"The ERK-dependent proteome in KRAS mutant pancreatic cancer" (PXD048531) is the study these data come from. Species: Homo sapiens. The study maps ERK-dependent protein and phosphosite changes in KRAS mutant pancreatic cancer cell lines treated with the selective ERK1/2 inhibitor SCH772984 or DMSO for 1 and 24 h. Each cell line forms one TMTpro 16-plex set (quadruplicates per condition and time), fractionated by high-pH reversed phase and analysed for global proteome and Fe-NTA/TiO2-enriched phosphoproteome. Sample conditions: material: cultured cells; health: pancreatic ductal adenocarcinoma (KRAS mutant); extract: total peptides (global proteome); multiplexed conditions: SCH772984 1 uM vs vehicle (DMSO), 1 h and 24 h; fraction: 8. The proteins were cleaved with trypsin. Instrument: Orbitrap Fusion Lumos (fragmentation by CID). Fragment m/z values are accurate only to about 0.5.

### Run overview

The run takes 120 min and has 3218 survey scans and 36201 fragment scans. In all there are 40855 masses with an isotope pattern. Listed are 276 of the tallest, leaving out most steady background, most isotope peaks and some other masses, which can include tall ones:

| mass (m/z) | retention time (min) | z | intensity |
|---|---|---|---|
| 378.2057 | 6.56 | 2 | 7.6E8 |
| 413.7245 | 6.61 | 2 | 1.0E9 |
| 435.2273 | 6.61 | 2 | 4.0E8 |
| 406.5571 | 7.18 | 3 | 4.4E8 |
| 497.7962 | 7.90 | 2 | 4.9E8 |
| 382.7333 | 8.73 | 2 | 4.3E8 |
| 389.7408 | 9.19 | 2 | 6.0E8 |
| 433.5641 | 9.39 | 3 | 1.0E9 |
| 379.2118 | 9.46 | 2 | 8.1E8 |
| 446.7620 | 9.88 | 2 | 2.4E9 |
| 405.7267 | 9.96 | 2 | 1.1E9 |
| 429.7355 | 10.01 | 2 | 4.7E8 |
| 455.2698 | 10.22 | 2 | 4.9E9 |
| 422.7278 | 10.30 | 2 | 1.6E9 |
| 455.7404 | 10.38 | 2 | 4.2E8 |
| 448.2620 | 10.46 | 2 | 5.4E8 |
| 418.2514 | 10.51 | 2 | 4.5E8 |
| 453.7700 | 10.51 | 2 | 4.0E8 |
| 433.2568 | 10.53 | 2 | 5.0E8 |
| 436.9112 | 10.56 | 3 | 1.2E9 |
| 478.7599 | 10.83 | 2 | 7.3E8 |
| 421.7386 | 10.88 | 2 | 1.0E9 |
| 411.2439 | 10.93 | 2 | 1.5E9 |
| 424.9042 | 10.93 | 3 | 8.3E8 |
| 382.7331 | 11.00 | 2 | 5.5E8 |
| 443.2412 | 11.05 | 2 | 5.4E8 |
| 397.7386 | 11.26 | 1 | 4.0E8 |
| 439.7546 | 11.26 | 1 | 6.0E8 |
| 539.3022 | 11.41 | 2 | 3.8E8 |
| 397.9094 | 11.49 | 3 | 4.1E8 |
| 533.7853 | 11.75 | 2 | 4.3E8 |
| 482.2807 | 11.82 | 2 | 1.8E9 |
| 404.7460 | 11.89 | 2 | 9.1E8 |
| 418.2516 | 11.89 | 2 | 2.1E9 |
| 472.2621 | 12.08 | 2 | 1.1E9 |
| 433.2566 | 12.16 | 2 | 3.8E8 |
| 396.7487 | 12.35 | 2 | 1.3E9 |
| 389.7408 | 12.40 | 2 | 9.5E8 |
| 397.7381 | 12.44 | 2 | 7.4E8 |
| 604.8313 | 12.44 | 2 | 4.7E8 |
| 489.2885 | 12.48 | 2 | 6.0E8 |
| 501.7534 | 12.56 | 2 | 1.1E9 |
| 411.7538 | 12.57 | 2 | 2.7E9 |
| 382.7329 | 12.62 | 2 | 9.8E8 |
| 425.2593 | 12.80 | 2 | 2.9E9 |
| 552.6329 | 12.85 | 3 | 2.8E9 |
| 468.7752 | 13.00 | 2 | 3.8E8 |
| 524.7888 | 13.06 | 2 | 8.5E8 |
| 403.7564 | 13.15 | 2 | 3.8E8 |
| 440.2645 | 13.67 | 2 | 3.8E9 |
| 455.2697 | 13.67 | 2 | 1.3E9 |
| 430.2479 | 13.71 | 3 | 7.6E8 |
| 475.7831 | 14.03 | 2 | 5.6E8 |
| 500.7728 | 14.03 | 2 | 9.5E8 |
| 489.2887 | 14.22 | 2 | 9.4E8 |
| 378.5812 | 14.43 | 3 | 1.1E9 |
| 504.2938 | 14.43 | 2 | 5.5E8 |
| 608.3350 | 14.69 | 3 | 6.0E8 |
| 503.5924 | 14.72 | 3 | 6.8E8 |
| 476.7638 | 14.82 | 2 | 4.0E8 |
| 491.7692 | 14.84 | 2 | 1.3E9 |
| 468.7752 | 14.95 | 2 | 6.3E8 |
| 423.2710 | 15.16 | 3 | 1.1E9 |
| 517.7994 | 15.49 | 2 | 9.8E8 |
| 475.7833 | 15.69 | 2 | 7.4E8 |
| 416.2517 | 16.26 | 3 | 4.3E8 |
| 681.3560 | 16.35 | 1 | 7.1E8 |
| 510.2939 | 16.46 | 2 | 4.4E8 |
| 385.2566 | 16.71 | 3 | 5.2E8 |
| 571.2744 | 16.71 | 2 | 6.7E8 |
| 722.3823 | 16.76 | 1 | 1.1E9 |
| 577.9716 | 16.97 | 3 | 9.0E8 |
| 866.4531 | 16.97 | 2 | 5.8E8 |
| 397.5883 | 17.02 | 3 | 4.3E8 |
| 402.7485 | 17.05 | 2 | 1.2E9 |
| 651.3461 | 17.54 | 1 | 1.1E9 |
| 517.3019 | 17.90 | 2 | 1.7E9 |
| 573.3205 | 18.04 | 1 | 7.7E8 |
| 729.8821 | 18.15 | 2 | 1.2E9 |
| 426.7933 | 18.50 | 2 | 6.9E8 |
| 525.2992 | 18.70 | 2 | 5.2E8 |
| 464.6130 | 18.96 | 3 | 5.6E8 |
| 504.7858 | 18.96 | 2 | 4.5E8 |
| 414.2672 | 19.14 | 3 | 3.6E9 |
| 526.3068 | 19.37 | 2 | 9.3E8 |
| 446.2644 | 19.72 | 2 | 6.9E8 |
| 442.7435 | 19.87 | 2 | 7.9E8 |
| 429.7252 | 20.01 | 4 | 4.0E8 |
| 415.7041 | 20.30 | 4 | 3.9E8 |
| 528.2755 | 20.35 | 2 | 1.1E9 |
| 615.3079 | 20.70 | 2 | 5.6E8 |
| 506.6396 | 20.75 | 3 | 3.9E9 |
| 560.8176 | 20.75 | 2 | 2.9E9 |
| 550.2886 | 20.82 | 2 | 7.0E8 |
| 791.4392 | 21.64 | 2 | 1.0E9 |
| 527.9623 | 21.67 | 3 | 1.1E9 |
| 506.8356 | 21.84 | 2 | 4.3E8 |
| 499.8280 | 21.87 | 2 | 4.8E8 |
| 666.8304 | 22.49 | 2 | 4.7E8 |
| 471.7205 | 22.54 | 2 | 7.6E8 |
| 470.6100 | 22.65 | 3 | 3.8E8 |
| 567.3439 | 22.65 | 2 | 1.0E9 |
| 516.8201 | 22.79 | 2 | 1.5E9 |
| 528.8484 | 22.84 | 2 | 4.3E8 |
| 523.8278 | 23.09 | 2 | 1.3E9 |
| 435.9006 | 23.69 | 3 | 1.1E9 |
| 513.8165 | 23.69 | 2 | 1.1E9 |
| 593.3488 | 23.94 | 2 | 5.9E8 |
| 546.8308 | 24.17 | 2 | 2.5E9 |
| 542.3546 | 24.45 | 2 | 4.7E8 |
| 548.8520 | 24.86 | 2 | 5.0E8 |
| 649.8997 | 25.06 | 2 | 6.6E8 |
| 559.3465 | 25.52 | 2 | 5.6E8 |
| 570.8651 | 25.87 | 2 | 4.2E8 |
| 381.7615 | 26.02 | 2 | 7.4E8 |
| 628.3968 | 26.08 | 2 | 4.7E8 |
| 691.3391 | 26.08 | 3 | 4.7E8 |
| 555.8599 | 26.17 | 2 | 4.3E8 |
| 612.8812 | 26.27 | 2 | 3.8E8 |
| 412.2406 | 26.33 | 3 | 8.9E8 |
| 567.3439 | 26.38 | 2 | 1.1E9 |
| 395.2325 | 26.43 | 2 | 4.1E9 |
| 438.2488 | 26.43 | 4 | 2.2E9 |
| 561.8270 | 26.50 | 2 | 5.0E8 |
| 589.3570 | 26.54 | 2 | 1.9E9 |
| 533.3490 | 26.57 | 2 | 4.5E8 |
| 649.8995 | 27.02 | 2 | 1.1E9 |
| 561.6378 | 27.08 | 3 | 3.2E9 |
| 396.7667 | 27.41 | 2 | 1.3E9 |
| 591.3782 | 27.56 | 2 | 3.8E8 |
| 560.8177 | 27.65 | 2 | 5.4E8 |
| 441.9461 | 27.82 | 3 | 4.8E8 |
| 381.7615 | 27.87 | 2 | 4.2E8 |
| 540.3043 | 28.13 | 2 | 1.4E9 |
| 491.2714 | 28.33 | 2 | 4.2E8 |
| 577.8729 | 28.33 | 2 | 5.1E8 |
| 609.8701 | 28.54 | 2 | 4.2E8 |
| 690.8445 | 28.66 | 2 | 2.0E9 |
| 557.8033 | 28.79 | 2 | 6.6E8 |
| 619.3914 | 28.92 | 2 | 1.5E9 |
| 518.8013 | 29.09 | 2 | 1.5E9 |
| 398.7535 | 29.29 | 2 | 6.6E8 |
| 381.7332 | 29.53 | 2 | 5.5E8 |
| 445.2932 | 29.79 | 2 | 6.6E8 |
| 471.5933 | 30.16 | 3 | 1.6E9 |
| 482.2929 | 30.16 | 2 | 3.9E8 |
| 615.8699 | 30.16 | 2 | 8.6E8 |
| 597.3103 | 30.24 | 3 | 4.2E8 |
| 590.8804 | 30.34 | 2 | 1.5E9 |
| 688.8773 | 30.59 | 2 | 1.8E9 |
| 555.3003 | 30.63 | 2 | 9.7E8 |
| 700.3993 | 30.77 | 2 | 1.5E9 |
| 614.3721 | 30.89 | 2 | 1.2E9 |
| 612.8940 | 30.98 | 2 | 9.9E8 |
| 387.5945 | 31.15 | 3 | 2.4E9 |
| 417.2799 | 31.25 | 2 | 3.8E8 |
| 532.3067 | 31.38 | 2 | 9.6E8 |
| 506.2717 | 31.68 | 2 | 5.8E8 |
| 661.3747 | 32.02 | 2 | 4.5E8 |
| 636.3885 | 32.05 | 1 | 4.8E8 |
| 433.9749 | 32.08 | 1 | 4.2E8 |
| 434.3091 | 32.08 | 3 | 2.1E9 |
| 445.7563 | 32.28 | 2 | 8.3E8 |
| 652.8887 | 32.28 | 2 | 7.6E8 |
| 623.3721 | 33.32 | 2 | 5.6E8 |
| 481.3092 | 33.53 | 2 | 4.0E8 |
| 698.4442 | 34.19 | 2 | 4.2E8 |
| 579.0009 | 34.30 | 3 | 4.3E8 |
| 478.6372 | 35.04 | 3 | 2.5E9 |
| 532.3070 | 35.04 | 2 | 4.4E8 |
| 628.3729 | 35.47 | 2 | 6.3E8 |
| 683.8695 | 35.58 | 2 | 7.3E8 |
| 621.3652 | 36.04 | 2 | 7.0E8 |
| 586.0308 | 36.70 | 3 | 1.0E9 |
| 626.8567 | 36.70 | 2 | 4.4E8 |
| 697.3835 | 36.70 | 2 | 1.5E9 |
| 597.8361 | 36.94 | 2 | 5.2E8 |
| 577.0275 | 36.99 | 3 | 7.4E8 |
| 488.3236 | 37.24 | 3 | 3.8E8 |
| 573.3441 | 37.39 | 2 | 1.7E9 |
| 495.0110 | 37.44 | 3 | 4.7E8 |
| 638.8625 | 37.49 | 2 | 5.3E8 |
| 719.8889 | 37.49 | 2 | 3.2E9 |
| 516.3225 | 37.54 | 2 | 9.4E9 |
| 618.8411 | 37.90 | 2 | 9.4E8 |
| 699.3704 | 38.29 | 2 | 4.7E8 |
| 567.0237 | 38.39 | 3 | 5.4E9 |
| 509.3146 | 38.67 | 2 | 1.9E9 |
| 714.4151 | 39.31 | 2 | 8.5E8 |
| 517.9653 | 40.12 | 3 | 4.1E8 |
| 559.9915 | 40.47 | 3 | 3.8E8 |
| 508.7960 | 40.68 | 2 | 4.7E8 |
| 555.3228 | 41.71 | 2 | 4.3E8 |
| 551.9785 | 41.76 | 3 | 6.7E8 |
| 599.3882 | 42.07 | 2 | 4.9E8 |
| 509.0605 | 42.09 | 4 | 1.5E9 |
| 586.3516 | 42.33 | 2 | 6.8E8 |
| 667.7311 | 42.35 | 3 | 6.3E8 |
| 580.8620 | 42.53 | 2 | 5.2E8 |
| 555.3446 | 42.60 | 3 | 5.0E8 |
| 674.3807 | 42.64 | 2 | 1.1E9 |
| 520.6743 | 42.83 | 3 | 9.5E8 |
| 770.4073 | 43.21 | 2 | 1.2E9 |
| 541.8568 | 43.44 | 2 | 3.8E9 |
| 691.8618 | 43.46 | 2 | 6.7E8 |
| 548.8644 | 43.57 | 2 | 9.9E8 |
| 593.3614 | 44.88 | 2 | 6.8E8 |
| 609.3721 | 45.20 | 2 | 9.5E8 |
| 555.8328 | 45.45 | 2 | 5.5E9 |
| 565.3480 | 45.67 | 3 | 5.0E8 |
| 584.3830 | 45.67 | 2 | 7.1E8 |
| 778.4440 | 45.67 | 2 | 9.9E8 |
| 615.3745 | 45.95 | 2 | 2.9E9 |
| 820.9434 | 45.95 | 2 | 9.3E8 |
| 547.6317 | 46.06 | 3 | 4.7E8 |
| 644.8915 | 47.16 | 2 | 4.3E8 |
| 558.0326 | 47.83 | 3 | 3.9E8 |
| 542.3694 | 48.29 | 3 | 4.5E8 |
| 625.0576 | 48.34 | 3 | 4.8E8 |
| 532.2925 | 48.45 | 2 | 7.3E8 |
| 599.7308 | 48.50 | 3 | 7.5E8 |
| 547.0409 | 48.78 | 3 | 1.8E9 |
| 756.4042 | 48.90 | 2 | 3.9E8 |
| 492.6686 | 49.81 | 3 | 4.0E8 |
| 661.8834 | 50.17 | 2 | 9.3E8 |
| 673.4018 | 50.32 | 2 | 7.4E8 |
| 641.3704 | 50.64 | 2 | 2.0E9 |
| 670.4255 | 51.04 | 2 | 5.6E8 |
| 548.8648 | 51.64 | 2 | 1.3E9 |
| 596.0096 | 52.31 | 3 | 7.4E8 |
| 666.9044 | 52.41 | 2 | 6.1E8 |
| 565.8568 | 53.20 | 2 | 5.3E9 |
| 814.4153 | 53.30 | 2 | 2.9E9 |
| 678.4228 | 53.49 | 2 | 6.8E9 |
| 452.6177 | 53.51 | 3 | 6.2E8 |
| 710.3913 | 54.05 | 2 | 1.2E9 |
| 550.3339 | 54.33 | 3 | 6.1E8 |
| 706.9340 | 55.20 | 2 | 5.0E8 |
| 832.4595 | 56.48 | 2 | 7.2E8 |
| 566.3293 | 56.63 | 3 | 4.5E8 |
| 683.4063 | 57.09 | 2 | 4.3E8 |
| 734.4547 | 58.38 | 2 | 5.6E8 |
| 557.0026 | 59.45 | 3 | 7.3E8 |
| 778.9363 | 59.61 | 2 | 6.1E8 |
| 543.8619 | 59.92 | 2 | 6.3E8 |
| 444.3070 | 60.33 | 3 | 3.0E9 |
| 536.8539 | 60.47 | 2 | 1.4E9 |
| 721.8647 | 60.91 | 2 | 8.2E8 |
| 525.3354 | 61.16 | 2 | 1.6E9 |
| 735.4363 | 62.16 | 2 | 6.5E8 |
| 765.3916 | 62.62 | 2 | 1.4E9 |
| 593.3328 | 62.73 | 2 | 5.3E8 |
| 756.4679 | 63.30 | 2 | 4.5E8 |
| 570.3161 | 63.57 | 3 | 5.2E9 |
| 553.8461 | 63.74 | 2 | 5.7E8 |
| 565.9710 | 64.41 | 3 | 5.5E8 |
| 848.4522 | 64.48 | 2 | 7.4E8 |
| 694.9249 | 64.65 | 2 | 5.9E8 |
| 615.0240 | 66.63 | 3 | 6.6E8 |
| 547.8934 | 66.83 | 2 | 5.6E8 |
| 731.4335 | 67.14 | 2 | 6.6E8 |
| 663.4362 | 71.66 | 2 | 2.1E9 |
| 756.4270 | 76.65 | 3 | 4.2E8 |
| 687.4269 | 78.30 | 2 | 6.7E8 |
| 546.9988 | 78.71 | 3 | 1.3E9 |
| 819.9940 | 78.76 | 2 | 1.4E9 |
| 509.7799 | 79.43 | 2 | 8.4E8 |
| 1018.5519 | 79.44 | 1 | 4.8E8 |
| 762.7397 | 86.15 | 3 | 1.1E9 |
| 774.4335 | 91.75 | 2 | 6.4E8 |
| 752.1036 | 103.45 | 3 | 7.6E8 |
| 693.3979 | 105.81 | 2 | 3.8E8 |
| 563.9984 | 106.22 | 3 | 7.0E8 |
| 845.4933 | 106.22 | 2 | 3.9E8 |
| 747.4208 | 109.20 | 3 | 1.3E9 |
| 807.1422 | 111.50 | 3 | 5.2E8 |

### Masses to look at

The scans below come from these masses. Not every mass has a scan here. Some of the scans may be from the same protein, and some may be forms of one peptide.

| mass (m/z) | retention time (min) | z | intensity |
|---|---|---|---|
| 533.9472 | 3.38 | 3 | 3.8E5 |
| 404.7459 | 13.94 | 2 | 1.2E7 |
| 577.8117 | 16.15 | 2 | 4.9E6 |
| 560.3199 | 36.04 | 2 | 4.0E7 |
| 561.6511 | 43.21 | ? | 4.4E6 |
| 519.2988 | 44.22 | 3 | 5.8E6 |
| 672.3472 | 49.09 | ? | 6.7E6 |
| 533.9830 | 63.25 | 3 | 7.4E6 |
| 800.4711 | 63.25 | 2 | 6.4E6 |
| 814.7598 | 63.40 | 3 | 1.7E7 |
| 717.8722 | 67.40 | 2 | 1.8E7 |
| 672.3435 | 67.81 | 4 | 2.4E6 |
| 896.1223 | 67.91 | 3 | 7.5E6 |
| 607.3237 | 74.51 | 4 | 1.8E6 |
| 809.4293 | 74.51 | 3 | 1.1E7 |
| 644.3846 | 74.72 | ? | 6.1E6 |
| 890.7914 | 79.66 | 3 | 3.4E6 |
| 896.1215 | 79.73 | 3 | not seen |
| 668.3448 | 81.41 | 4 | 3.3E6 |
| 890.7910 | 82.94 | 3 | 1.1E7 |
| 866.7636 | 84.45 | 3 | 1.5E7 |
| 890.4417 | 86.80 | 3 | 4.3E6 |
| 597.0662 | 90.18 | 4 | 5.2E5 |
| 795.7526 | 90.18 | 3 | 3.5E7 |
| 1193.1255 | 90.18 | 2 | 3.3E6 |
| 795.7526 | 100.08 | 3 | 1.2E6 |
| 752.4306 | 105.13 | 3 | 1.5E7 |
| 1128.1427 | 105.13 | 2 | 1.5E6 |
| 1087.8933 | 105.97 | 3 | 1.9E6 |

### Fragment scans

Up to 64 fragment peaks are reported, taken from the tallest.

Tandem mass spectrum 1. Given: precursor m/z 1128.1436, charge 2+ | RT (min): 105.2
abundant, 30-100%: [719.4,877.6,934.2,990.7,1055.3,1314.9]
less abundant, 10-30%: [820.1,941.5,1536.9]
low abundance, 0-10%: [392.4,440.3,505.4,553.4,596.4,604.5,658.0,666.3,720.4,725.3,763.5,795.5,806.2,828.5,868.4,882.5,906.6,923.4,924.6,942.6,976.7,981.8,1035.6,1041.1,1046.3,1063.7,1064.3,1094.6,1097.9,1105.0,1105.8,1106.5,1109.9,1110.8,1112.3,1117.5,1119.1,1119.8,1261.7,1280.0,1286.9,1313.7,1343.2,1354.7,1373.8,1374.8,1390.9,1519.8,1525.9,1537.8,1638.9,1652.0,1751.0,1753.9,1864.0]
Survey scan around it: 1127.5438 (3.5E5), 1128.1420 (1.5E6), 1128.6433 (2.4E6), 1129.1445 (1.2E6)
Fragment annotation: y8 (941.5); y9 (1373.8); y10 (1536.9); y11 (1652.0); y12 (1751.0); b1 (392.4); b2 (505.4); b3 (604.5); b4 (719.4); b5 (882.5); b6 (1314.9); b8 (1525.9); b8++ (763.5); b9++ (820.1); b10++ (877.6); b11++ (934.2); b12++ (990.7); b13++ (1055.3); y8-H2O (923.4); y10-NH3 (1519.8); a6 (1286.9); precursor-H2O++ (1119.1); b4 M+1 (720.4); y8 M+1 (942.6); y9 M+1 (1374.8); y10 M+1 (1537.8)
Proposed sequence: (tmtpro)-SIVDYK(tmtpro)PNLDLLEQ
Assignment confidence: 99%
From: Alpha-actinin-4 (ACTN4, O43707)

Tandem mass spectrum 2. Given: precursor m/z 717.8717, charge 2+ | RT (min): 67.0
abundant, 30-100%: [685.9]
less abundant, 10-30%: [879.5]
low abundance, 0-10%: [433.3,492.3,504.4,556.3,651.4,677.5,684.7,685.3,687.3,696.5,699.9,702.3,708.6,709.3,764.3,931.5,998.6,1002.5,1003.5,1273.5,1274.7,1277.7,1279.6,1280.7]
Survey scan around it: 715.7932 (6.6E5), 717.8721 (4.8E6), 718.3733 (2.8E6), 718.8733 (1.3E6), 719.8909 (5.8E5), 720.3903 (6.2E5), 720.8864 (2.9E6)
Fragment annotation: y4 (556.3); y8 (1002.5); b1 (433.3); b3 (651.4); b5 (879.5); y8 M+1 (1003.5)
Proposed sequence: (tmtpro)-QAFIDFM(ox)SR
Assignment confidence: 99%
From: Alpha-actinin-4 (ACTN4, O43707) (or a close relative)

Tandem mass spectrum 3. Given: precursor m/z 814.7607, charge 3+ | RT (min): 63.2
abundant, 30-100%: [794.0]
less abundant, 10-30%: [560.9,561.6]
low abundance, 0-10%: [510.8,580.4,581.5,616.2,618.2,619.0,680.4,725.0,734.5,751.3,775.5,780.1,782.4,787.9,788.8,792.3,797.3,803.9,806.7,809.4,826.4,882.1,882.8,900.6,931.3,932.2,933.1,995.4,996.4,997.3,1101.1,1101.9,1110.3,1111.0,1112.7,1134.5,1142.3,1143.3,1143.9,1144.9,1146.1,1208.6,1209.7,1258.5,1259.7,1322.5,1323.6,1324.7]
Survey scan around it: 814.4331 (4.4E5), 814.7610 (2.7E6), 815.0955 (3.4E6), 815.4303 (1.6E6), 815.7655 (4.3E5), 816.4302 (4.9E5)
Fragment annotation: y2 (580.4); y7++ (560.9); y13++ (882.1); b3 (680.4); b6 (995.4); b9 (1322.5); b14++ (932.2); y2 M+1 (581.5)
Proposed sequence: (tmtpro)-M(ox)LDAEDIVN(deam)TARPDEK(tmtpro)
Assignment confidence: 95%
From: Alpha-actinin-4 (ACTN4, O43707)

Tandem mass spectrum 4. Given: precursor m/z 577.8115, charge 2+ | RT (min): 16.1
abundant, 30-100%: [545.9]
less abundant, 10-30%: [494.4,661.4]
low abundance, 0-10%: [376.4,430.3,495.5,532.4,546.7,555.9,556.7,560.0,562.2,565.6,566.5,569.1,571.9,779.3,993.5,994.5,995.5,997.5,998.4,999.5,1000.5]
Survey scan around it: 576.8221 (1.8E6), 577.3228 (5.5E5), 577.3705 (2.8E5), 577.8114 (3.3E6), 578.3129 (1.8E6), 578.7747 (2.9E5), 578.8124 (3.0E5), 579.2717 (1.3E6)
Fragment annotation: y4 (494.4); y7 (779.3); b4 (661.4); b2-NH3 (430.3); precursor-H2O++ (569.1); y4 M+1 (495.5)
Proposed sequence: (tmtpro)-AAVDAM(ox)TR
Assignment confidence: 90%
From: Peroxisomal 2,4-dienoyl-CoA reductase [(3E)-enoyl-CoA-producing] (DECR2, Q9NUI1)

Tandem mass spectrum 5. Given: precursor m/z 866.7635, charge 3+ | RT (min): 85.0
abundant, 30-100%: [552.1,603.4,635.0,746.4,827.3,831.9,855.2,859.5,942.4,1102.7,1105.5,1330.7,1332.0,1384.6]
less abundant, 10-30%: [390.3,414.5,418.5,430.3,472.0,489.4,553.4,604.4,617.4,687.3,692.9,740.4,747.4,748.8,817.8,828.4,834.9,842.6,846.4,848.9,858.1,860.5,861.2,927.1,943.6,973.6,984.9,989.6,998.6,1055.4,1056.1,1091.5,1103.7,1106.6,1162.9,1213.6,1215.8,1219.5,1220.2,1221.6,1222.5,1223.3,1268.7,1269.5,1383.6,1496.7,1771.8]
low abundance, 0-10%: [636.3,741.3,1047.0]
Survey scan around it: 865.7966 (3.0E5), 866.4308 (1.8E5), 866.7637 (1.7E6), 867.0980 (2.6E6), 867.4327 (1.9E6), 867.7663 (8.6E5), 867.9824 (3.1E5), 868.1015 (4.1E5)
Fragment annotation: y3 (390.3); y5 (603.4); y6 (740.4); y7 (827.3); y7++ (414.5); y8 (942.4); y8++ (472.0); y9 (1105.5); y9++ (553.4); y10 (1268.7); y10++ (635.0); y11 (1383.6); y12 (1496.7); y12++ (748.8); y15++ (927.1); b2 (489.4); b3 (617.4); b4 (746.4); b5 (859.5); b6 (973.6); b7 (1102.7); b7++ (552.1); b8 (1215.8); b9 (1330.7); b12 (1771.8); b14++ (998.6); b5-NH3 (842.6); b14-H2O++ (989.6); y17++ or b15++ (1055.4); y5 M+1 (604.4); y6 M+1 (741.3); y7 M+1 (828.4); b5 M+1 (860.5); y8 M+1 (943.6); b7 M+1 (1103.7); y9 M+1 (1106.6)
Proposed sequence: (tmtpro)-IAQELNELDYYDSHNVNTR
Assignment confidence: 99%
From: Alpha-actinin-4 (ACTN4, O43707)

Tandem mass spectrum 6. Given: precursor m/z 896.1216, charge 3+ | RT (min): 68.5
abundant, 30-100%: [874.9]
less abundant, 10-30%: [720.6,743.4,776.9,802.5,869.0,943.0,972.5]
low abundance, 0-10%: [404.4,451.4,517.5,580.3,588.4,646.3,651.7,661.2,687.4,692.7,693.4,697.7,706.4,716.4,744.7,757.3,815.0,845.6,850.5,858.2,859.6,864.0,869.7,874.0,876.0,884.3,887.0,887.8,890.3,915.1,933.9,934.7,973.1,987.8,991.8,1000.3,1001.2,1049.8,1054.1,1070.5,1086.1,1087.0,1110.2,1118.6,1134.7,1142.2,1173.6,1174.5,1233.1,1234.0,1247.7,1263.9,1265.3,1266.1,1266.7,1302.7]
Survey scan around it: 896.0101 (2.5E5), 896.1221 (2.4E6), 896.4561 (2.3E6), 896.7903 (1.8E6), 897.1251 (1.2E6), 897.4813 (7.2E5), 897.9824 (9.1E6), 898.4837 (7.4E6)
Fragment annotation: y1 (451.4); y2 (580.3); y3 (743.4); y6 (1134.7); y7 (1247.7); y12++ (943.0); y16++ (1142.2); b1 (404.4); b2 (517.5); b3 (588.4); b4 (687.4); b5 (802.5); b8 (1173.6); b9 (1302.7); b10++ (720.6); b11++ (776.9); b12++ (850.5); b13++ (915.1); b14++ (972.5); b15++ (1054.1); b16++ (1118.6); b8 M+1 (1174.5)
Proposed sequence: (tmtpro)-VLAVN(deam)QENEHLM(ox)EDYEK(tmtpro)
Assignment confidence: 85%
Lower-ranked matches: (tmtpro)-VLAVNQEN(deam)EHLM(ox)EDYEK(tmtpro) - 10%
Same sequence; the site is what is uncertain.
From: Alpha-actinin-4 (ACTN4, O43707)

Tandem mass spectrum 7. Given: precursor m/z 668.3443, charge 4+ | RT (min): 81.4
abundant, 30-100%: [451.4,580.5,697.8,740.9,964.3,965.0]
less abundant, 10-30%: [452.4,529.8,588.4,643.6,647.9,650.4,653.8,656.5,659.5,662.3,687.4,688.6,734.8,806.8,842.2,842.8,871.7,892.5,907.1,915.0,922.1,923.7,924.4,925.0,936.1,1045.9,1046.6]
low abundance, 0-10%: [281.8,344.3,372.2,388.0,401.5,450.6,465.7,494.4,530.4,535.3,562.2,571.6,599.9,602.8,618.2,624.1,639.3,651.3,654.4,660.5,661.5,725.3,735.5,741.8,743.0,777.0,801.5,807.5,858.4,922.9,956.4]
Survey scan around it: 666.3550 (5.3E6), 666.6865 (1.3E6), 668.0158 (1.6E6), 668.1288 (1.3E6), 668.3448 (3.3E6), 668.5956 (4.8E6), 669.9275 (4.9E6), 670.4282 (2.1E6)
Compared with scan 6, the neutral mass is about 15.99 Da lighter. Shared peaks include that scan's b3, b4, b11++, y1 and y2. Shifted by that mass, divided by the ion's charge: that scan's b12++ to 842.8, b13++ to 907.1, b14++ to 965.0, b15++ to 1045.9.
Fragment annotation: y1 (451.4); y2 (580.5); y3++ (372.2); y4 (858.4); y10++ (806.8); y11++ (871.7); y12+++ (624.1); y13+++ (662.3); b3 (588.4); b4 (687.4); b5 (801.5); b11++ (777.0); b12++ (842.8); b13++ (907.1); b14++ (965.0); b15++ (1045.9); a4 (659.5); y1 M+1 (452.4)
Proposed sequence: (tmtpro)-VLAVNQEN(deam)EHLMEDYEK(tmtpro)
Assignment confidence: 80%
From: Alpha-actinin-4 (ACTN4, O43707), if the peptide is right

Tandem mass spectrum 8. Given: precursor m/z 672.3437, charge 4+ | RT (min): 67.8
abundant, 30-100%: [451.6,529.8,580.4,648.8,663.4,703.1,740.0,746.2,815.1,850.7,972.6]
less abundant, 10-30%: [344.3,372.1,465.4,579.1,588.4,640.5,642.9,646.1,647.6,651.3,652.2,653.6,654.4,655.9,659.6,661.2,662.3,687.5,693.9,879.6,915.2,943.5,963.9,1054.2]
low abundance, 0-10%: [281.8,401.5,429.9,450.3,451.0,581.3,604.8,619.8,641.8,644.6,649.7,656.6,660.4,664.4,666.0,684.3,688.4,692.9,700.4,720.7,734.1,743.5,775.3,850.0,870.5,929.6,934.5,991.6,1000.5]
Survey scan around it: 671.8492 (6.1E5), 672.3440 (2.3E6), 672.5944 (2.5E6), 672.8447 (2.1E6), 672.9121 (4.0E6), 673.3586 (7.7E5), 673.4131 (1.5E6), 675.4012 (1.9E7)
The same neutral mass as scan 6, in a different charge state. A modification may sit on another residue here, which would move the fragments between the two sites. The peaks in common include scan 6's b12++, b13++, b14++, b15++, y1, y2, y3 and y12++.
Fragment annotation: y1 (451.6); y2 (580.4); y3 (743.5); y4++ (429.9); y8++ (692.9); y10++ (815.1); y11++ (879.6); y12++ (943.5); y13++ (1000.5); b3 (588.4); b4 (687.5); b6 (929.6); b10++ (720.7); b12++ (850.7); b13++ (915.2); b14++ (972.6); b15++ (1054.2); y11-H2O++ (870.5); y12-H2O++ (934.5); y13-H2O++ (991.6); b9-H2O++ (642.9); y2 M+1 (581.3); b4 M+1 (688.4)
Proposed sequence: (tmtpro)-VLAVNQEN(deam)EHLM(ox)EDYEK(tmtpro)
Assignment confidence: 90%
From: Alpha-actinin-4 (ACTN4, O43707)

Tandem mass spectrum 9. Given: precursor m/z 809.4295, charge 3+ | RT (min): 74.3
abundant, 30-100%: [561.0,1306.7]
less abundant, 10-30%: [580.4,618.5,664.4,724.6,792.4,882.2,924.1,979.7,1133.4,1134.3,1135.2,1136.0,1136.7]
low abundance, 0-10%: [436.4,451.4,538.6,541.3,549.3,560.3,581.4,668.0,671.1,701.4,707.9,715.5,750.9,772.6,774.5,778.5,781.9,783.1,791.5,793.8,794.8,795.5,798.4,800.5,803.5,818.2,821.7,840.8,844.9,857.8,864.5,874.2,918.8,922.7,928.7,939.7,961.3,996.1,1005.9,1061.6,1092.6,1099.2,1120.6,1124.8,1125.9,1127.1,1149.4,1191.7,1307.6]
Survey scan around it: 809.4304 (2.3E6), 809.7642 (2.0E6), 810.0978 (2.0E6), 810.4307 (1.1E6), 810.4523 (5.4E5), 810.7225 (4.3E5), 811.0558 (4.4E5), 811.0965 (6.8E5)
Relative to scan 3, this peptide measures about 15.99 Da lighter. Recurring here: that scan's y2, y7++ and y13++. Moved by the same mass, divided by the ion's charge: that scan's b3 to 664.4, b9 to 1306.7, b14++ to 924.1.
Fragment annotation: y1 (451.4); y2 (580.4); y4 (792.4); y7 (1120.6); y7++ (561.0); y8++ (618.5); y9++ (668.0); y10++ (724.6); y13++ (882.2); y14++ (939.7); y15++ (996.1); b1 (436.4); b2 (549.3); b3 (664.4); b5 (864.5); b7 (1092.6); b8 (1191.7); b9 (1306.7); b14++ (924.1); y4-H2O (774.5); b15-H2O++ or b6 (979.7); y2 M+1 (581.4); b9 M+1 (1307.6)
Proposed sequence: (tmtpro)-MLDAEDIVN(deam)TARPDEK(tmtpro)
Assignment confidence: 99%
From: Alpha-actinin-4 (ACTN4, O43707)

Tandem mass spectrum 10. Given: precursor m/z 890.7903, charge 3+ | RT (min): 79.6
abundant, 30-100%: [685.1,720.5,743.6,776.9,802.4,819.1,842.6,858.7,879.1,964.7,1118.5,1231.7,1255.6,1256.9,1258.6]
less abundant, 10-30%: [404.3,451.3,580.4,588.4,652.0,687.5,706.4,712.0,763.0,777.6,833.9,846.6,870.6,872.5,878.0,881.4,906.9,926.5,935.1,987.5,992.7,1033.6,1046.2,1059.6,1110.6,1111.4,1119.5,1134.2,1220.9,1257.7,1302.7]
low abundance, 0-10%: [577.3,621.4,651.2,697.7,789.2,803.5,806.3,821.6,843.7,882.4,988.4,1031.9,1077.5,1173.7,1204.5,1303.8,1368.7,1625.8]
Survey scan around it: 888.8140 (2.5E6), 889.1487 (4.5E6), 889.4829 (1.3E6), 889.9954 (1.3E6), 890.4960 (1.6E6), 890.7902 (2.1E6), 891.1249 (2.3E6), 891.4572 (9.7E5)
Compared with scan 6, this peptide measures about 15.99 Da lighter. Shared peaks include scan 6's b5, b8, b9, b10++, b11++, y1, y2 and y3. Moved by the same mass, divided by the ion's charge: scan 6's b12++ to 842.6, b13++ to 906.9, b14++ to 964.7, b15++ to 1046.2, b16++ to 1110.6.
Fragment annotation: y1 (451.3); y2 (580.4); y3 (743.6); y4 (858.7); y5 (987.5); y6 (1118.5); y7 (1231.7); y8 (1368.7); y8++ (685.1); y10++ (806.3); y12++ (935.1); y13++ (992.7); y15++ (1077.5); y16++ (1134.2); b1 (404.3); b3 (588.4); b4 (687.5); b5 (802.4); b7 (1059.6); b8 (1173.7); b9 (1302.7); b9++ (652.0); b10++ (720.5); b11++ (776.9); b12++ (842.6); b13++ (906.9); b14++ (964.7); b15++ (1046.2); b16++ (1110.6); b5 M+1 (803.5); y5 M+1 (988.4); y6 M+1 (1119.5); b9 M+1 (1303.8)
Proposed sequence: (tmtpro)-VLAVN(deam)QENEHLMEDYEK(tmtpro)
Assignment confidence: 98%
From: Alpha-actinin-4 (ACTN4, O43707)

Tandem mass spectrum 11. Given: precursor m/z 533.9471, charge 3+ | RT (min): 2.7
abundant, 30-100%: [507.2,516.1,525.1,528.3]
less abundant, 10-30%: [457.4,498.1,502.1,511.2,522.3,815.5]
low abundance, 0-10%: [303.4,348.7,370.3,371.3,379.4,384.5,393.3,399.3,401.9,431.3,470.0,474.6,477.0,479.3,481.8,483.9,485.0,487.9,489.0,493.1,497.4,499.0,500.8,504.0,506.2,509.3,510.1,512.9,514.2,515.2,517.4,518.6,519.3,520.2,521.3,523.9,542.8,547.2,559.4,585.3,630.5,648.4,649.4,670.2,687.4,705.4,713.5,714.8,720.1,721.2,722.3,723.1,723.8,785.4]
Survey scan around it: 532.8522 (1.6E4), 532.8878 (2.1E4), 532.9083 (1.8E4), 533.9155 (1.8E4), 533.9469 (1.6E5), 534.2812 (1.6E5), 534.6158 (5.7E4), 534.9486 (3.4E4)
Fragment annotation: y4 (559.4); y5 (687.4); y6 (815.5); y7++ (477.0); b3 (648.4); b4 (785.4); b5++ (457.4); b6++ (521.3); b9++ (713.5); precursor-H2O+++ (528.3); b3 M+1 (649.4)
Proposed sequence: (tmtpro)-QNTHQQQQQR
Assignment confidence: 99%
From: Probable JmjC domain-containing histone demethylation protein 2C (JMJD1C, Q15652)

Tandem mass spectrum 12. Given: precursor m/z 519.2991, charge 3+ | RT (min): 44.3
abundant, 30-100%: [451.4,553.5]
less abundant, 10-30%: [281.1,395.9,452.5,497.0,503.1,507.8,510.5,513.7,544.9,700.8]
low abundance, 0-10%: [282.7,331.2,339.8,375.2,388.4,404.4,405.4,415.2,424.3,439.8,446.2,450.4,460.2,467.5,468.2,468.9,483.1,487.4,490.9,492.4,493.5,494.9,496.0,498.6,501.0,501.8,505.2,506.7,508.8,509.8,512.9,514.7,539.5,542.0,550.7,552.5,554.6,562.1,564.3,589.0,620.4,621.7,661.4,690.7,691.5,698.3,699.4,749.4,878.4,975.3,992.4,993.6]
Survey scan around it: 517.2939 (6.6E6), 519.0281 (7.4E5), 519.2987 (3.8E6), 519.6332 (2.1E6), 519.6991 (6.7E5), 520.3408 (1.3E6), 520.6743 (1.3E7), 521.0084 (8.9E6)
Fragment annotation: y1 (451.4); y2 (564.3); y2++ (282.7); y3++ (339.8); y5++ (468.9); b3 (620.4); b4 (749.4); b4++ (375.2); b5 (878.4); b5++ (439.8); b6 (992.4); b6++ (497.0); b7++ (553.5); y3-NH3 (661.4); y1 M+1 (452.5); b6 M+1 (993.6)
Proposed sequence: (tmtpro)-VSEEENLK(tmtpro)
Assignment confidence: 99%
From: RRP15-like protein (RRP15, Q9Y3B9)

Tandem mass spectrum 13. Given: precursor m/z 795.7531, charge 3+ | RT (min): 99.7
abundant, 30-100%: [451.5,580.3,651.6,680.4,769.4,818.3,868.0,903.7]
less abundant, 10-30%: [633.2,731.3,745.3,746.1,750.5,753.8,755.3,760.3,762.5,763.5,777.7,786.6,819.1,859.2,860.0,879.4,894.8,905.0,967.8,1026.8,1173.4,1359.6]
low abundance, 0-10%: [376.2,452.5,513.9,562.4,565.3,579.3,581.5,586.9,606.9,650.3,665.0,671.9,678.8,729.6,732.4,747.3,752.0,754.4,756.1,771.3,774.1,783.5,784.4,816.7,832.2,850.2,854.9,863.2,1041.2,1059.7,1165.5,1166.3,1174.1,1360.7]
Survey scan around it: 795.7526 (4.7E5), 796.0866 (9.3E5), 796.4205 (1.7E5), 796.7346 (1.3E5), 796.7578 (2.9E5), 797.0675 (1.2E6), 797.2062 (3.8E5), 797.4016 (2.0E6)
Fragment annotation: y1 (451.5); y2 (580.3); y3 (651.6); y4 (750.5); y5 (879.4); y6 (1026.8); y6++ (513.9); y8++ (606.9); y11++ (777.7); b4 (731.3); b7 (1059.7); b8 (1173.4); b10 (1359.6); b10++ (680.4); b11++ (753.8); b12++ (818.3); b13++ (868.0); b14++ (903.7); b15++ (967.8); y2-H2O (562.4); y1 M+1 (452.5); y2 M+1 (581.5); b10 M+1 (1360.7)
Proposed sequence: (tmtpro)-DDPVTNLNN(deam)AFEVAEK(tmtpro)
Assignment confidence: 70%
Lower-ranked matches: (tmtpro)-DDPVTNLN(deam)NAFEVAEK(tmtpro) - 20%
Same sequence; the site is what is uncertain.
From: Alpha-actinin-4 (ACTN4, O43707)

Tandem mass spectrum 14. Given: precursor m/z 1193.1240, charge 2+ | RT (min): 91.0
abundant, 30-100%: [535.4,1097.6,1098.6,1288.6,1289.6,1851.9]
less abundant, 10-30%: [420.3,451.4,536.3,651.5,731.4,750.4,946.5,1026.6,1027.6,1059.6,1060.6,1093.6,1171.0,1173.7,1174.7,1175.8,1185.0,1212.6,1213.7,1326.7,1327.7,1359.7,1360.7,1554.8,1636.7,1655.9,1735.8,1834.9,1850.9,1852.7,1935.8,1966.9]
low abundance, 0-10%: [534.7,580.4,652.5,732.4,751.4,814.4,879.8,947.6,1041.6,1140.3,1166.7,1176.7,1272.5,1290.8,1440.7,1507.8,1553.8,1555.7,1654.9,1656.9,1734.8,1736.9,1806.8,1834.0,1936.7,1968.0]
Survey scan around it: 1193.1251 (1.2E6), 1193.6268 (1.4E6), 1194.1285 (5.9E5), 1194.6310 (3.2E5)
Fragment annotation: y1 (451.4); y2 (580.4); y3 (651.5); y4 (750.4); y6 (1026.6); y7 (1097.6); y8 (1212.6); y9 (1326.7); y11 (1553.8); y12 (1654.9); y14 (1850.9); b1 (420.3); b2 (535.4); b4 (731.4); b6 (946.5); b7 (1059.6); b8 (1173.7); b9 (1288.6); b10 (1359.7); b13 (1734.8); y14-NH3 (1834.0); b5-H2O (814.4); b7-H2O (1041.6); b2 M+1 (536.3); y3 M+1 (652.5); y4 M+1 (751.4); b6 M+1 (947.6); y6 M+1 (1027.6); b7 M+1 (1060.6); y9 M+1 (1327.7); b10 M+1 (1360.7)
Proposed sequence: (tmtpro)-DDPVTNLNN(deam)AFEVAEK(tmtpro)
Assignment confidence: 99%
From: Alpha-actinin-4 (ACTN4, O43707)

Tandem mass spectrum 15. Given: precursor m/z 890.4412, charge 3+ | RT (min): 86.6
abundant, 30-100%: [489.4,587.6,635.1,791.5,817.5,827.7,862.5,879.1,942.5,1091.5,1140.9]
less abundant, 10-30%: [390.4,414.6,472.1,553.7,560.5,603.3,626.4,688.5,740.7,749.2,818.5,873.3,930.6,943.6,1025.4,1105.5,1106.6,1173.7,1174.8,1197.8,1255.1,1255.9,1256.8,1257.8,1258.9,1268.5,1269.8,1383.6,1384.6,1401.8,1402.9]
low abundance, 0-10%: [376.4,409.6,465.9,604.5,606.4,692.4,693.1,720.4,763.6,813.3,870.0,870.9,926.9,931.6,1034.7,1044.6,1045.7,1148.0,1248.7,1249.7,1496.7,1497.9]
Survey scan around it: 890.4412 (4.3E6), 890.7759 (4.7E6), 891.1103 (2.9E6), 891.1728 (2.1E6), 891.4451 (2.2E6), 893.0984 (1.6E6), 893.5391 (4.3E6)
Compared with scan 5, this peptide measures about 71.03 Da heavier. Recurring here: that scan's y8, y9, y10, y10++, y11, y12, y12++ and y15++. Moved by the same mass: scan 5's b2 to 560.5 (b3 here), b3 to 688.5 (b4 here), b4 to 817.5 (b5 here), b5 to 930.6 (b6 here), b6 to 1044.6 (b7 here).
Fragment annotation: y3 (390.4); y5 (603.3); y8 (942.5); y9 (1105.5); y10 (1268.5); y10++ (635.1); y11 (1383.6); y12 (1496.7); y12++ (749.2); y13++ (813.3); y15++ (926.9); y19++ (1148.0); b3 (560.5); b4 (688.5); b5 (817.5); b6 (930.6); b7 (1044.6); b8 (1173.7); b8++ (587.6); b10 (1401.8); b17++ (1140.9); b18++ (1197.8); b9-NH3 (1269.8); y4 or b2 (489.4); y11++ or b10-H2O++ (692.4); y5 M+1 (604.5); b5 M+1 (818.5); b6 M+1 (931.6); y8 M+1 (943.6); b7 M+1 (1045.7); y9 M+1 (1106.6); b8 M+1 (1174.8); y11 M+1 (1384.6); b10 M+1 (1402.9); y12 M+1 (1497.9)
Proposed sequence: (tmtpro)-AIAQELNELDYYDSHNVNTR
Assignment confidence: 99%
From: Alpha-actinin-4 (ACTN4, O43707)

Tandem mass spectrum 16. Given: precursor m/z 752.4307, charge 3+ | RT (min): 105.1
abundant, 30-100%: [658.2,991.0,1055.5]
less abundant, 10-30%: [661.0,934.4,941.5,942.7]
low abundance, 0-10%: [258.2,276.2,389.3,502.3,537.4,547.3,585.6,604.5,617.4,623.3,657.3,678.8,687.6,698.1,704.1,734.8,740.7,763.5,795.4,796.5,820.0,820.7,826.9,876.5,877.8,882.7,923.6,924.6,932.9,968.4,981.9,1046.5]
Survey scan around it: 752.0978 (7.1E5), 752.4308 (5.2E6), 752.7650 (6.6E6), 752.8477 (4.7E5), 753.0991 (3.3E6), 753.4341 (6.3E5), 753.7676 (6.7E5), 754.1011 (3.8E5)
The same neutral mass as scan 1, at another charge and at about the same time. The peaks in common include that scan's b8++, b9++, b10++, b11++, b12++, b13++ and y8.
Fragment annotation: y2 (276.2); y5 (617.4); y8 (941.5); y9++ (687.6); y11++ (826.9); b6++ (658.2); b8++ (763.5); b9++ (820.0); b10++ (877.8); b11++ (934.4); b12++ (991.0); b13++ (1055.5); y2-H2O (258.2); y8 M+1 (942.7)
Proposed sequence: (tmtpro)-SIVDYK(tmtpro)PNLDLLEQ
Assignment confidence: 99%
From: Alpha-actinin-4 (ACTN4, O43707)

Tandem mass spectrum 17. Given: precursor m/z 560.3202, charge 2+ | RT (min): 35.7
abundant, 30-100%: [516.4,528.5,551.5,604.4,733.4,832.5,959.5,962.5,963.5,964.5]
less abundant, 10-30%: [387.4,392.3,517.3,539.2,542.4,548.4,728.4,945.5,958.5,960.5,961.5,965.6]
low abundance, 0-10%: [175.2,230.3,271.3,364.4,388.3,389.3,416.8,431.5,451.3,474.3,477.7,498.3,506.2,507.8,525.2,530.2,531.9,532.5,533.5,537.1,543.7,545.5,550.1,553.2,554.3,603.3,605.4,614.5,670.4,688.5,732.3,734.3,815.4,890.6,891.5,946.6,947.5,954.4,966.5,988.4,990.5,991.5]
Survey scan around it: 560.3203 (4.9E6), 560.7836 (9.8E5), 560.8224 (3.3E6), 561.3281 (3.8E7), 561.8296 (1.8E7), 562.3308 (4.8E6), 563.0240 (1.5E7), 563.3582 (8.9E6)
Fragment annotation: y1 (175.2); y3 (387.4); y4 (516.4); y6 (728.4); b1 (392.3); b3 (604.4); b4 (733.4); b5 (832.5); b6 (945.5); y4-H2O (498.3); a1 (364.4); precursor-H2O++ (551.5); y3 M+1 (388.3); y4 M+1 (517.3); b3 M+1 (605.4); b4 M+1 (734.3); b6 M+1 (946.6)
Proposed sequence: (tmtpro)-SPDEVLR
Assignment confidence: 90%
From: Pleckstrin homology-like domain family A member 2 (PHLDA2, Q53GA4)

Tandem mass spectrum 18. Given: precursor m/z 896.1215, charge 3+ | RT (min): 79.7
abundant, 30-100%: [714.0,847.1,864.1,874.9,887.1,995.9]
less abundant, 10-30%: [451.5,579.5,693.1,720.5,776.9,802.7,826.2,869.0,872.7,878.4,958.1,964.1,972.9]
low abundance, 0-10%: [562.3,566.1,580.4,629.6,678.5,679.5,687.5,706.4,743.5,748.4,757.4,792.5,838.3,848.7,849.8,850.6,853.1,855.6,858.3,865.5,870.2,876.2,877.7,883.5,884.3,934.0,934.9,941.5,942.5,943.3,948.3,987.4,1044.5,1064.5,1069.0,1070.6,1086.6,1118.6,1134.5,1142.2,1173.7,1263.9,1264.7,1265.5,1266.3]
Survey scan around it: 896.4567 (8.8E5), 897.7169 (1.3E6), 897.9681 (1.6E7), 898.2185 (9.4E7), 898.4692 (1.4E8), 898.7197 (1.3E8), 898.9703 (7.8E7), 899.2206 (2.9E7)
Fragment annotation: y1 (451.5); y3 (743.5); y4 (858.3); y5 (987.4); y6 (1134.5); y8++ (693.1); y9++ (757.4); y16++ (1142.2); b4 (687.5); b5 (802.7); b8 (1173.7); b10++ (720.5); b11++ (776.9); b14++ (972.9); b16++ (1118.6)
Proposed sequence: (tmtpro)-VLAVN(deam)QENEHLM(ox)EDYEK(tmtpro)
Assignment confidence: 45%
Lower-ranked matches: (tmtpro)-VLAVNQEN(deam)EHLM(ox)EDYEK(tmtpro) - 45%; (tmtpro)-VLAVNQ(deam)ENEHLM(ox)EDYEK(tmtpro) - 5%
Same sequence; the site is what is uncertain.
From: Alpha-actinin-4 (ACTN4, O43707)

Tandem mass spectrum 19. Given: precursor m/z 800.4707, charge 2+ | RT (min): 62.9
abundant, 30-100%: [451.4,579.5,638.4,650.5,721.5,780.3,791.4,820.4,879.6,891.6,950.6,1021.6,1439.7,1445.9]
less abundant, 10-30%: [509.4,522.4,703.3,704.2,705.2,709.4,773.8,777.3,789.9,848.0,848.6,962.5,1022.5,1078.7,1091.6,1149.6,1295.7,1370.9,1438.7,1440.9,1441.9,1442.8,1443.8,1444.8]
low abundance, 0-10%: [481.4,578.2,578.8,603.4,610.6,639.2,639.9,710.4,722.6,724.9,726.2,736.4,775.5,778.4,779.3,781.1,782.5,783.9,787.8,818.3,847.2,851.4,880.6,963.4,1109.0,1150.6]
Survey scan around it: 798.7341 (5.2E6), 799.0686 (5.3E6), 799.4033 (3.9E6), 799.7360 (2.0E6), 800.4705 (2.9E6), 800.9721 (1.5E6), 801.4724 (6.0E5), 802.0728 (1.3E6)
Fragment annotation: y1 (451.4); y2 (522.4); y3 (579.5); y4 (650.5); y5 (721.5); y6 (820.4); y7 (891.6); y8 (962.5); y9 (1091.6); b2 (509.4); b3 (638.4); b4 (709.4); b5 (780.3); b6 (879.6); b7 (950.6); b8 (1021.6); b9 (1078.7); b10 (1149.6); a2 (481.4); precursor-H2O++ (791.4); b3 M+1 (639.2); b4 M+1 (710.4); y5 M+1 (722.6); b6 M+1 (880.6); y8 M+1 (963.4); b8 M+1 (1022.5); b10 M+1 (1150.6)
Proposed sequence: (tmtpro)-GFEAAVAAGAK(tmtpro)
Assignment confidence: 99%
From: Hydroxymethylglutaryl-CoA lyase, mitochondrial (HMGCL, P35914)

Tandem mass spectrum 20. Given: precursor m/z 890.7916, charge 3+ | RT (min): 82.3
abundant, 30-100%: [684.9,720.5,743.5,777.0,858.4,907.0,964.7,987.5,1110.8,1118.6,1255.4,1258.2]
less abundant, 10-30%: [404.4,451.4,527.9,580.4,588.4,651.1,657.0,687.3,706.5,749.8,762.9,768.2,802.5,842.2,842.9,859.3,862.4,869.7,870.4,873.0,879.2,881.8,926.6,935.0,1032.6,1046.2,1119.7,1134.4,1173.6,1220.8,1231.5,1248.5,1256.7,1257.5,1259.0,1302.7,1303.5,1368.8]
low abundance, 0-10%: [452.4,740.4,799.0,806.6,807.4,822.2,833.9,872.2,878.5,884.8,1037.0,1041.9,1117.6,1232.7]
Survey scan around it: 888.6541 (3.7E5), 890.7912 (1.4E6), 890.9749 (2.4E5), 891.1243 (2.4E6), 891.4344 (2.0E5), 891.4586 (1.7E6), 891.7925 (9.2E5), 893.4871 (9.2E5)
Same precursor as scan 10, but 3 min later. Recurring here: that scan's y4, y5, y6, y7, y8, y8++, y10++ and y12++.
Fragment annotation: y1 (451.4); y2 (580.4); y3 (743.5); y4 (858.4); y5 (987.5); y6 (1118.6); y7 (1231.5); y8 (1368.8); y8++ (684.9); y10++ (806.6); y12++ (935.0); y14++ (1041.9); b1 (404.4); b3 (588.4); b5 (802.5); b8 (1173.6); b9 (1302.7); b10++ (720.5); b11++ (777.0); b12++ (842.9); b13++ (907.0); b14++ (964.7); b15++ (1046.2); b16++ (1110.8); b15-H2O++ (1037.0); precursor-H2O+++ (884.8); y1 M+1 (452.4); y4 M+1 (859.3); y6 M+1 (1119.7); y7 M+1 (1232.7); b9 M+1 (1303.5)
Proposed sequence: (tmtpro)-VLAVN(deam)QENEHLMEDYEK(tmtpro)
Assignment confidence: 95%
From: Alpha-actinin-4 (ACTN4, O43707)

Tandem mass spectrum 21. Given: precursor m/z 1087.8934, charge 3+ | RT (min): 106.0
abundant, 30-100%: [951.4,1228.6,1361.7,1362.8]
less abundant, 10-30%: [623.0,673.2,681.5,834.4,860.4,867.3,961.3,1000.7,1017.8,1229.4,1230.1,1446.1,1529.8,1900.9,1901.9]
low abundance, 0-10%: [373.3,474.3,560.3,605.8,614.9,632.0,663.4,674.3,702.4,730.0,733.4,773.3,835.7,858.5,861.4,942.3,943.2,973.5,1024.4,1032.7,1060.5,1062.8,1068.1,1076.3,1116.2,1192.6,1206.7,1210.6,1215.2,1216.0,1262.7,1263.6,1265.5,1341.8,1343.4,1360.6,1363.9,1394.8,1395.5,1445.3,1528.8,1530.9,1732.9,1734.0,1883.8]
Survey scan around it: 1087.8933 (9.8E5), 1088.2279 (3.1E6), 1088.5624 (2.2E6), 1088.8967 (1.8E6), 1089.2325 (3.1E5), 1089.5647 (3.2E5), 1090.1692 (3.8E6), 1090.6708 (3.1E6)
Fragment annotation: y3 (373.3); y4 (474.3); y6 (702.4); y7 (773.3); y8 (860.4); y9 (973.5); y10 (1060.5); y12 (1228.6); y12++ (614.9); y16 (1732.9); y16++ (867.3); y18 (1900.9); y18++ (951.4); y19++ (1000.7); b4 (733.4); b5 (834.4); b9 (1262.7); b10 (1361.7); b10++ (681.5); b12 (1529.8); b15++ (961.3); b16++ (1017.8); b24++ (1394.8); b25++ (1445.3); y12-H2O (1210.6); b20-H2O++ (1192.6); y8 M+1 (861.4); y12 M+1 (1229.4); b9 M+1 (1263.6); b10 M+1 (1362.8); b12 M+1 (1530.9)
Proposed sequence: (tmtpro)-NQGETPTTEVPAPFFLPASLSANNTPTR
Assignment confidence: 99%
From: Cell division cycle protein 23 homolog (CDC23, Q9UJX2)

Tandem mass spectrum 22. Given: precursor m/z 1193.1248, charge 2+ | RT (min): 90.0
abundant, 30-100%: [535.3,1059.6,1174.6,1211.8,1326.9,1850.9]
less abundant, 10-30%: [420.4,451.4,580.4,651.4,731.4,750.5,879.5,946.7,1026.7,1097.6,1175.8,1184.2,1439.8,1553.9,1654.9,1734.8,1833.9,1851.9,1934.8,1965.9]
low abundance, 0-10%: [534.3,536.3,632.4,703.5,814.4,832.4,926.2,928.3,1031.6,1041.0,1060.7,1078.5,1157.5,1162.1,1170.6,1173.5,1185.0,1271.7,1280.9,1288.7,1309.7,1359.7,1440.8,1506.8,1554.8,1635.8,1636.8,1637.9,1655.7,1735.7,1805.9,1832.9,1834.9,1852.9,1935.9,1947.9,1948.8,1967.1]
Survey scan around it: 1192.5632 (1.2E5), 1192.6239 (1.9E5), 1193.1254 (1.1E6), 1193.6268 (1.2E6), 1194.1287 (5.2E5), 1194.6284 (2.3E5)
The same precursor as scan 14. A modification may sit on another residue here, which would move the fragments between the two sites. The peaks in common include scan 14's y3, y4, y6, y7, y9, y11, y12 and y14.
Fragment annotation: y1 (451.4); y2 (580.4); y3 (651.4); y4 (750.5); y5 (879.5); y6 (1026.7); y7 (1097.6); y8 (1211.8); y9 (1326.9); y10 (1439.8); y11 (1553.9); y12 (1654.9); y14 (1850.9); y14++ (926.2); y15 (1965.9); b1 (420.4); b2 (535.3); b3 (632.4); b4 (731.4); b5 (832.4); b6 (946.7); b7 (1059.6); b8 (1174.6); b9 (1288.7); b10 (1359.7); b11 (1506.8); b12 (1635.8); b13 (1734.8); b14 (1805.9); b15 (1934.8); y9-NH3 (1309.7); y14-H2O (1832.9); y14-NH3 (1833.9); b5-H2O (814.4); b6-H2O (928.3); b8-NH3 (1157.5); b9-NH3 (1271.7); a4 (703.5); a7 (1031.6); precursor-H2O++ (1184.2); b2 M+1 (536.3); b7 M+1 (1060.7); b8 M+1 (1175.8); y10 M+1 (1440.8); y11 M+1 (1554.8); y12 M+1 (1655.7); b13 M+1 (1735.7); y14-NH3 M+1 (1834.9); y14 M+1 (1851.9); b15 M+1 (1935.9); y15 M+1 (1967.1)
Proposed sequence: (tmtpro)-DDPVTNLN(deam)NAFEVAEK(tmtpro)
Assignment confidence: 98%
From: Alpha-actinin-4 (ACTN4, O43707)

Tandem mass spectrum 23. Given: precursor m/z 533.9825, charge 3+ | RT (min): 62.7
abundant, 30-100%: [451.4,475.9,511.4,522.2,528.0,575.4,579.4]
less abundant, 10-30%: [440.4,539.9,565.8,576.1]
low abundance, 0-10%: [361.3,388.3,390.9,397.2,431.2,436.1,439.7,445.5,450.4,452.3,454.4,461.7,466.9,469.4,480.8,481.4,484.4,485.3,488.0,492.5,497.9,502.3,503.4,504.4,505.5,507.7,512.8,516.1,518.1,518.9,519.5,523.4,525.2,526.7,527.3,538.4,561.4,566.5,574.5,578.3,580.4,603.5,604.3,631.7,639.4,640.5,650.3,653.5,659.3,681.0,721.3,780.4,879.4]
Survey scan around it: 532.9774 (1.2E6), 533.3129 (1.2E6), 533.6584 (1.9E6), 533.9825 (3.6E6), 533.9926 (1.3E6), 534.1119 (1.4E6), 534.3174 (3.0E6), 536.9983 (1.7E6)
The same neutral mass as scan 19, at another charge and at about the same time. Shared peaks include that scan's b5, y1, y2, y3 and y4.
Fragment annotation: y1 (451.4); y2 (522.2); y3 (579.4); y4 (650.3); y5++ (361.3); b5 (780.4); b6++ (440.4); b7++ (475.9); b8++ (511.4); b9++ (539.9); b10++ (575.4); precursor-H2O+++ (528.0); y1 M+1 (452.3); y3 M+1 (580.4)
Proposed sequence: (tmtpro)-GFEAAVAAGAK(tmtpro)
Assignment confidence: 99%
From: Hydroxymethylglutaryl-CoA lyase, mitochondrial (HMGCL, P35914)

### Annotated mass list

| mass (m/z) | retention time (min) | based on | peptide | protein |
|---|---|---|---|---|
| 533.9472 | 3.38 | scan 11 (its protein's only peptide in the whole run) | (tmtpro)-QNTHQQQQQR | JMJD1C (rests on one peptide) |
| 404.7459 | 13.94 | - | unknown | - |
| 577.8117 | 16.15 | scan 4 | (tmtpro)-AAVDAM(ox)TR | DECR2 |
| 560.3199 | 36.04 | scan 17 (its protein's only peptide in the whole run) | (tmtpro)-SPDEVLR | PHLDA2 (rests on one peptide) |
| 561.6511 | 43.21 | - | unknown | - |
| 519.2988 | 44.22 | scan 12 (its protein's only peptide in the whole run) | (tmtpro)-VSEEENLK(tmtpro) | RRP15 (rests on one peptide) |
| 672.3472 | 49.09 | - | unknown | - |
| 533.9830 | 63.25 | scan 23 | (tmtpro)-GFEAAVAAGAK(tmtpro) | HMGCL |
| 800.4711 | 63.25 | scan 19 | (tmtpro)-GFEAAVAAGAK(tmtpro) | HMGCL |
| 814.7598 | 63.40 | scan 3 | (tmtpro)-M(ox)LDAEDIVN(deam)TARPDEK(tmtpro) | ACTN4 |
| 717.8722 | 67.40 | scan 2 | (tmtpro)-QAFIDFM(ox)SR | ACTN4 (or a close relative) |
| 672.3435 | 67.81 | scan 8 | (tmtpro)-VLAVNQEN(deam)EHLM(ox)EDYEK(tmtpro) | ACTN4 |
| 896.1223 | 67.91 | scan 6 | (tmtpro)-VLAVN(deam)QENEHLM(ox)EDYEK(tmtpro) (site uncertain) | ACTN4 |
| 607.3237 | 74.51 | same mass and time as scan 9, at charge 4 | (tmtpro)-MLDAEDIVN(deam)TARPDEK(tmtpro) | ACTN4 |
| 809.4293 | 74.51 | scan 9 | (tmtpro)-MLDAEDIVN(deam)TARPDEK(tmtpro) | ACTN4 |
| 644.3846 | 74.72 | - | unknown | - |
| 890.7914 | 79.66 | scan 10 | (tmtpro)-VLAVN(deam)QENEHLMEDYEK(tmtpro) | ACTN4 |
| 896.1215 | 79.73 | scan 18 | (tmtpro)-VLAVN(deam)QENEHLM(ox)EDYEK(tmtpro) (site uncertain) | ACTN4 |
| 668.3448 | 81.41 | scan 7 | (tmtpro)-VLAVNQEN(deam)EHLMEDYEK(tmtpro) (uncertain) | ACTN4, if the peptide is right |
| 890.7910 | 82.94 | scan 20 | (tmtpro)-VLAVN(deam)QENEHLMEDYEK(tmtpro) | ACTN4 |
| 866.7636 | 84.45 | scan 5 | (tmtpro)-IAQELNELDYYDSHNVNTR | ACTN4 |
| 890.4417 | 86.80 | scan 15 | (tmtpro)-AIAQELNELDYYDSHNVNTR | ACTN4 |
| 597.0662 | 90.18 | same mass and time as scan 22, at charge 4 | (tmtpro)-DDPVTNLN(deam)NAFEVAEK(tmtpro) | ACTN4 |
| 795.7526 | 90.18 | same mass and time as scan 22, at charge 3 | (tmtpro)-DDPVTNLN(deam)NAFEVAEK(tmtpro) | ACTN4 |
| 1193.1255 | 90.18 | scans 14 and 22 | (tmtpro)-DDPVTNLNN(deam)AFEVAEK(tmtpro) | ACTN4 |
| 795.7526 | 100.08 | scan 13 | (tmtpro)-DDPVTNLNN(deam)AFEVAEK(tmtpro) (site uncertain) | ACTN4 |
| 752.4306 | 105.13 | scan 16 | (tmtpro)-SIVDYK(tmtpro)PNLDLLEQ | ACTN4 |
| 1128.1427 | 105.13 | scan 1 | (tmtpro)-SIVDYK(tmtpro)PNLDLLEQ | ACTN4 |
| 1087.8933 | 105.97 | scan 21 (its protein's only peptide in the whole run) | (tmtpro)-NQGETPTTEVPAPFFLPASLSANNTPTR | CDC23 (rests on one peptide) |

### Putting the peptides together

- Scans 1, 2, 3, 5, 6, 8, 9, 10, 13, 14, 15, 16, 18, 20 and 22: 7 peptides of Alpha-actinin-4 (ACTN4, O43707). These scans cover residues 218-233, 240-255, 284-300, 475-494, 696-709 and 829-837 of its 911 residues. 1 of the peptides could also come from a close relative. Scan 7 may belong here too.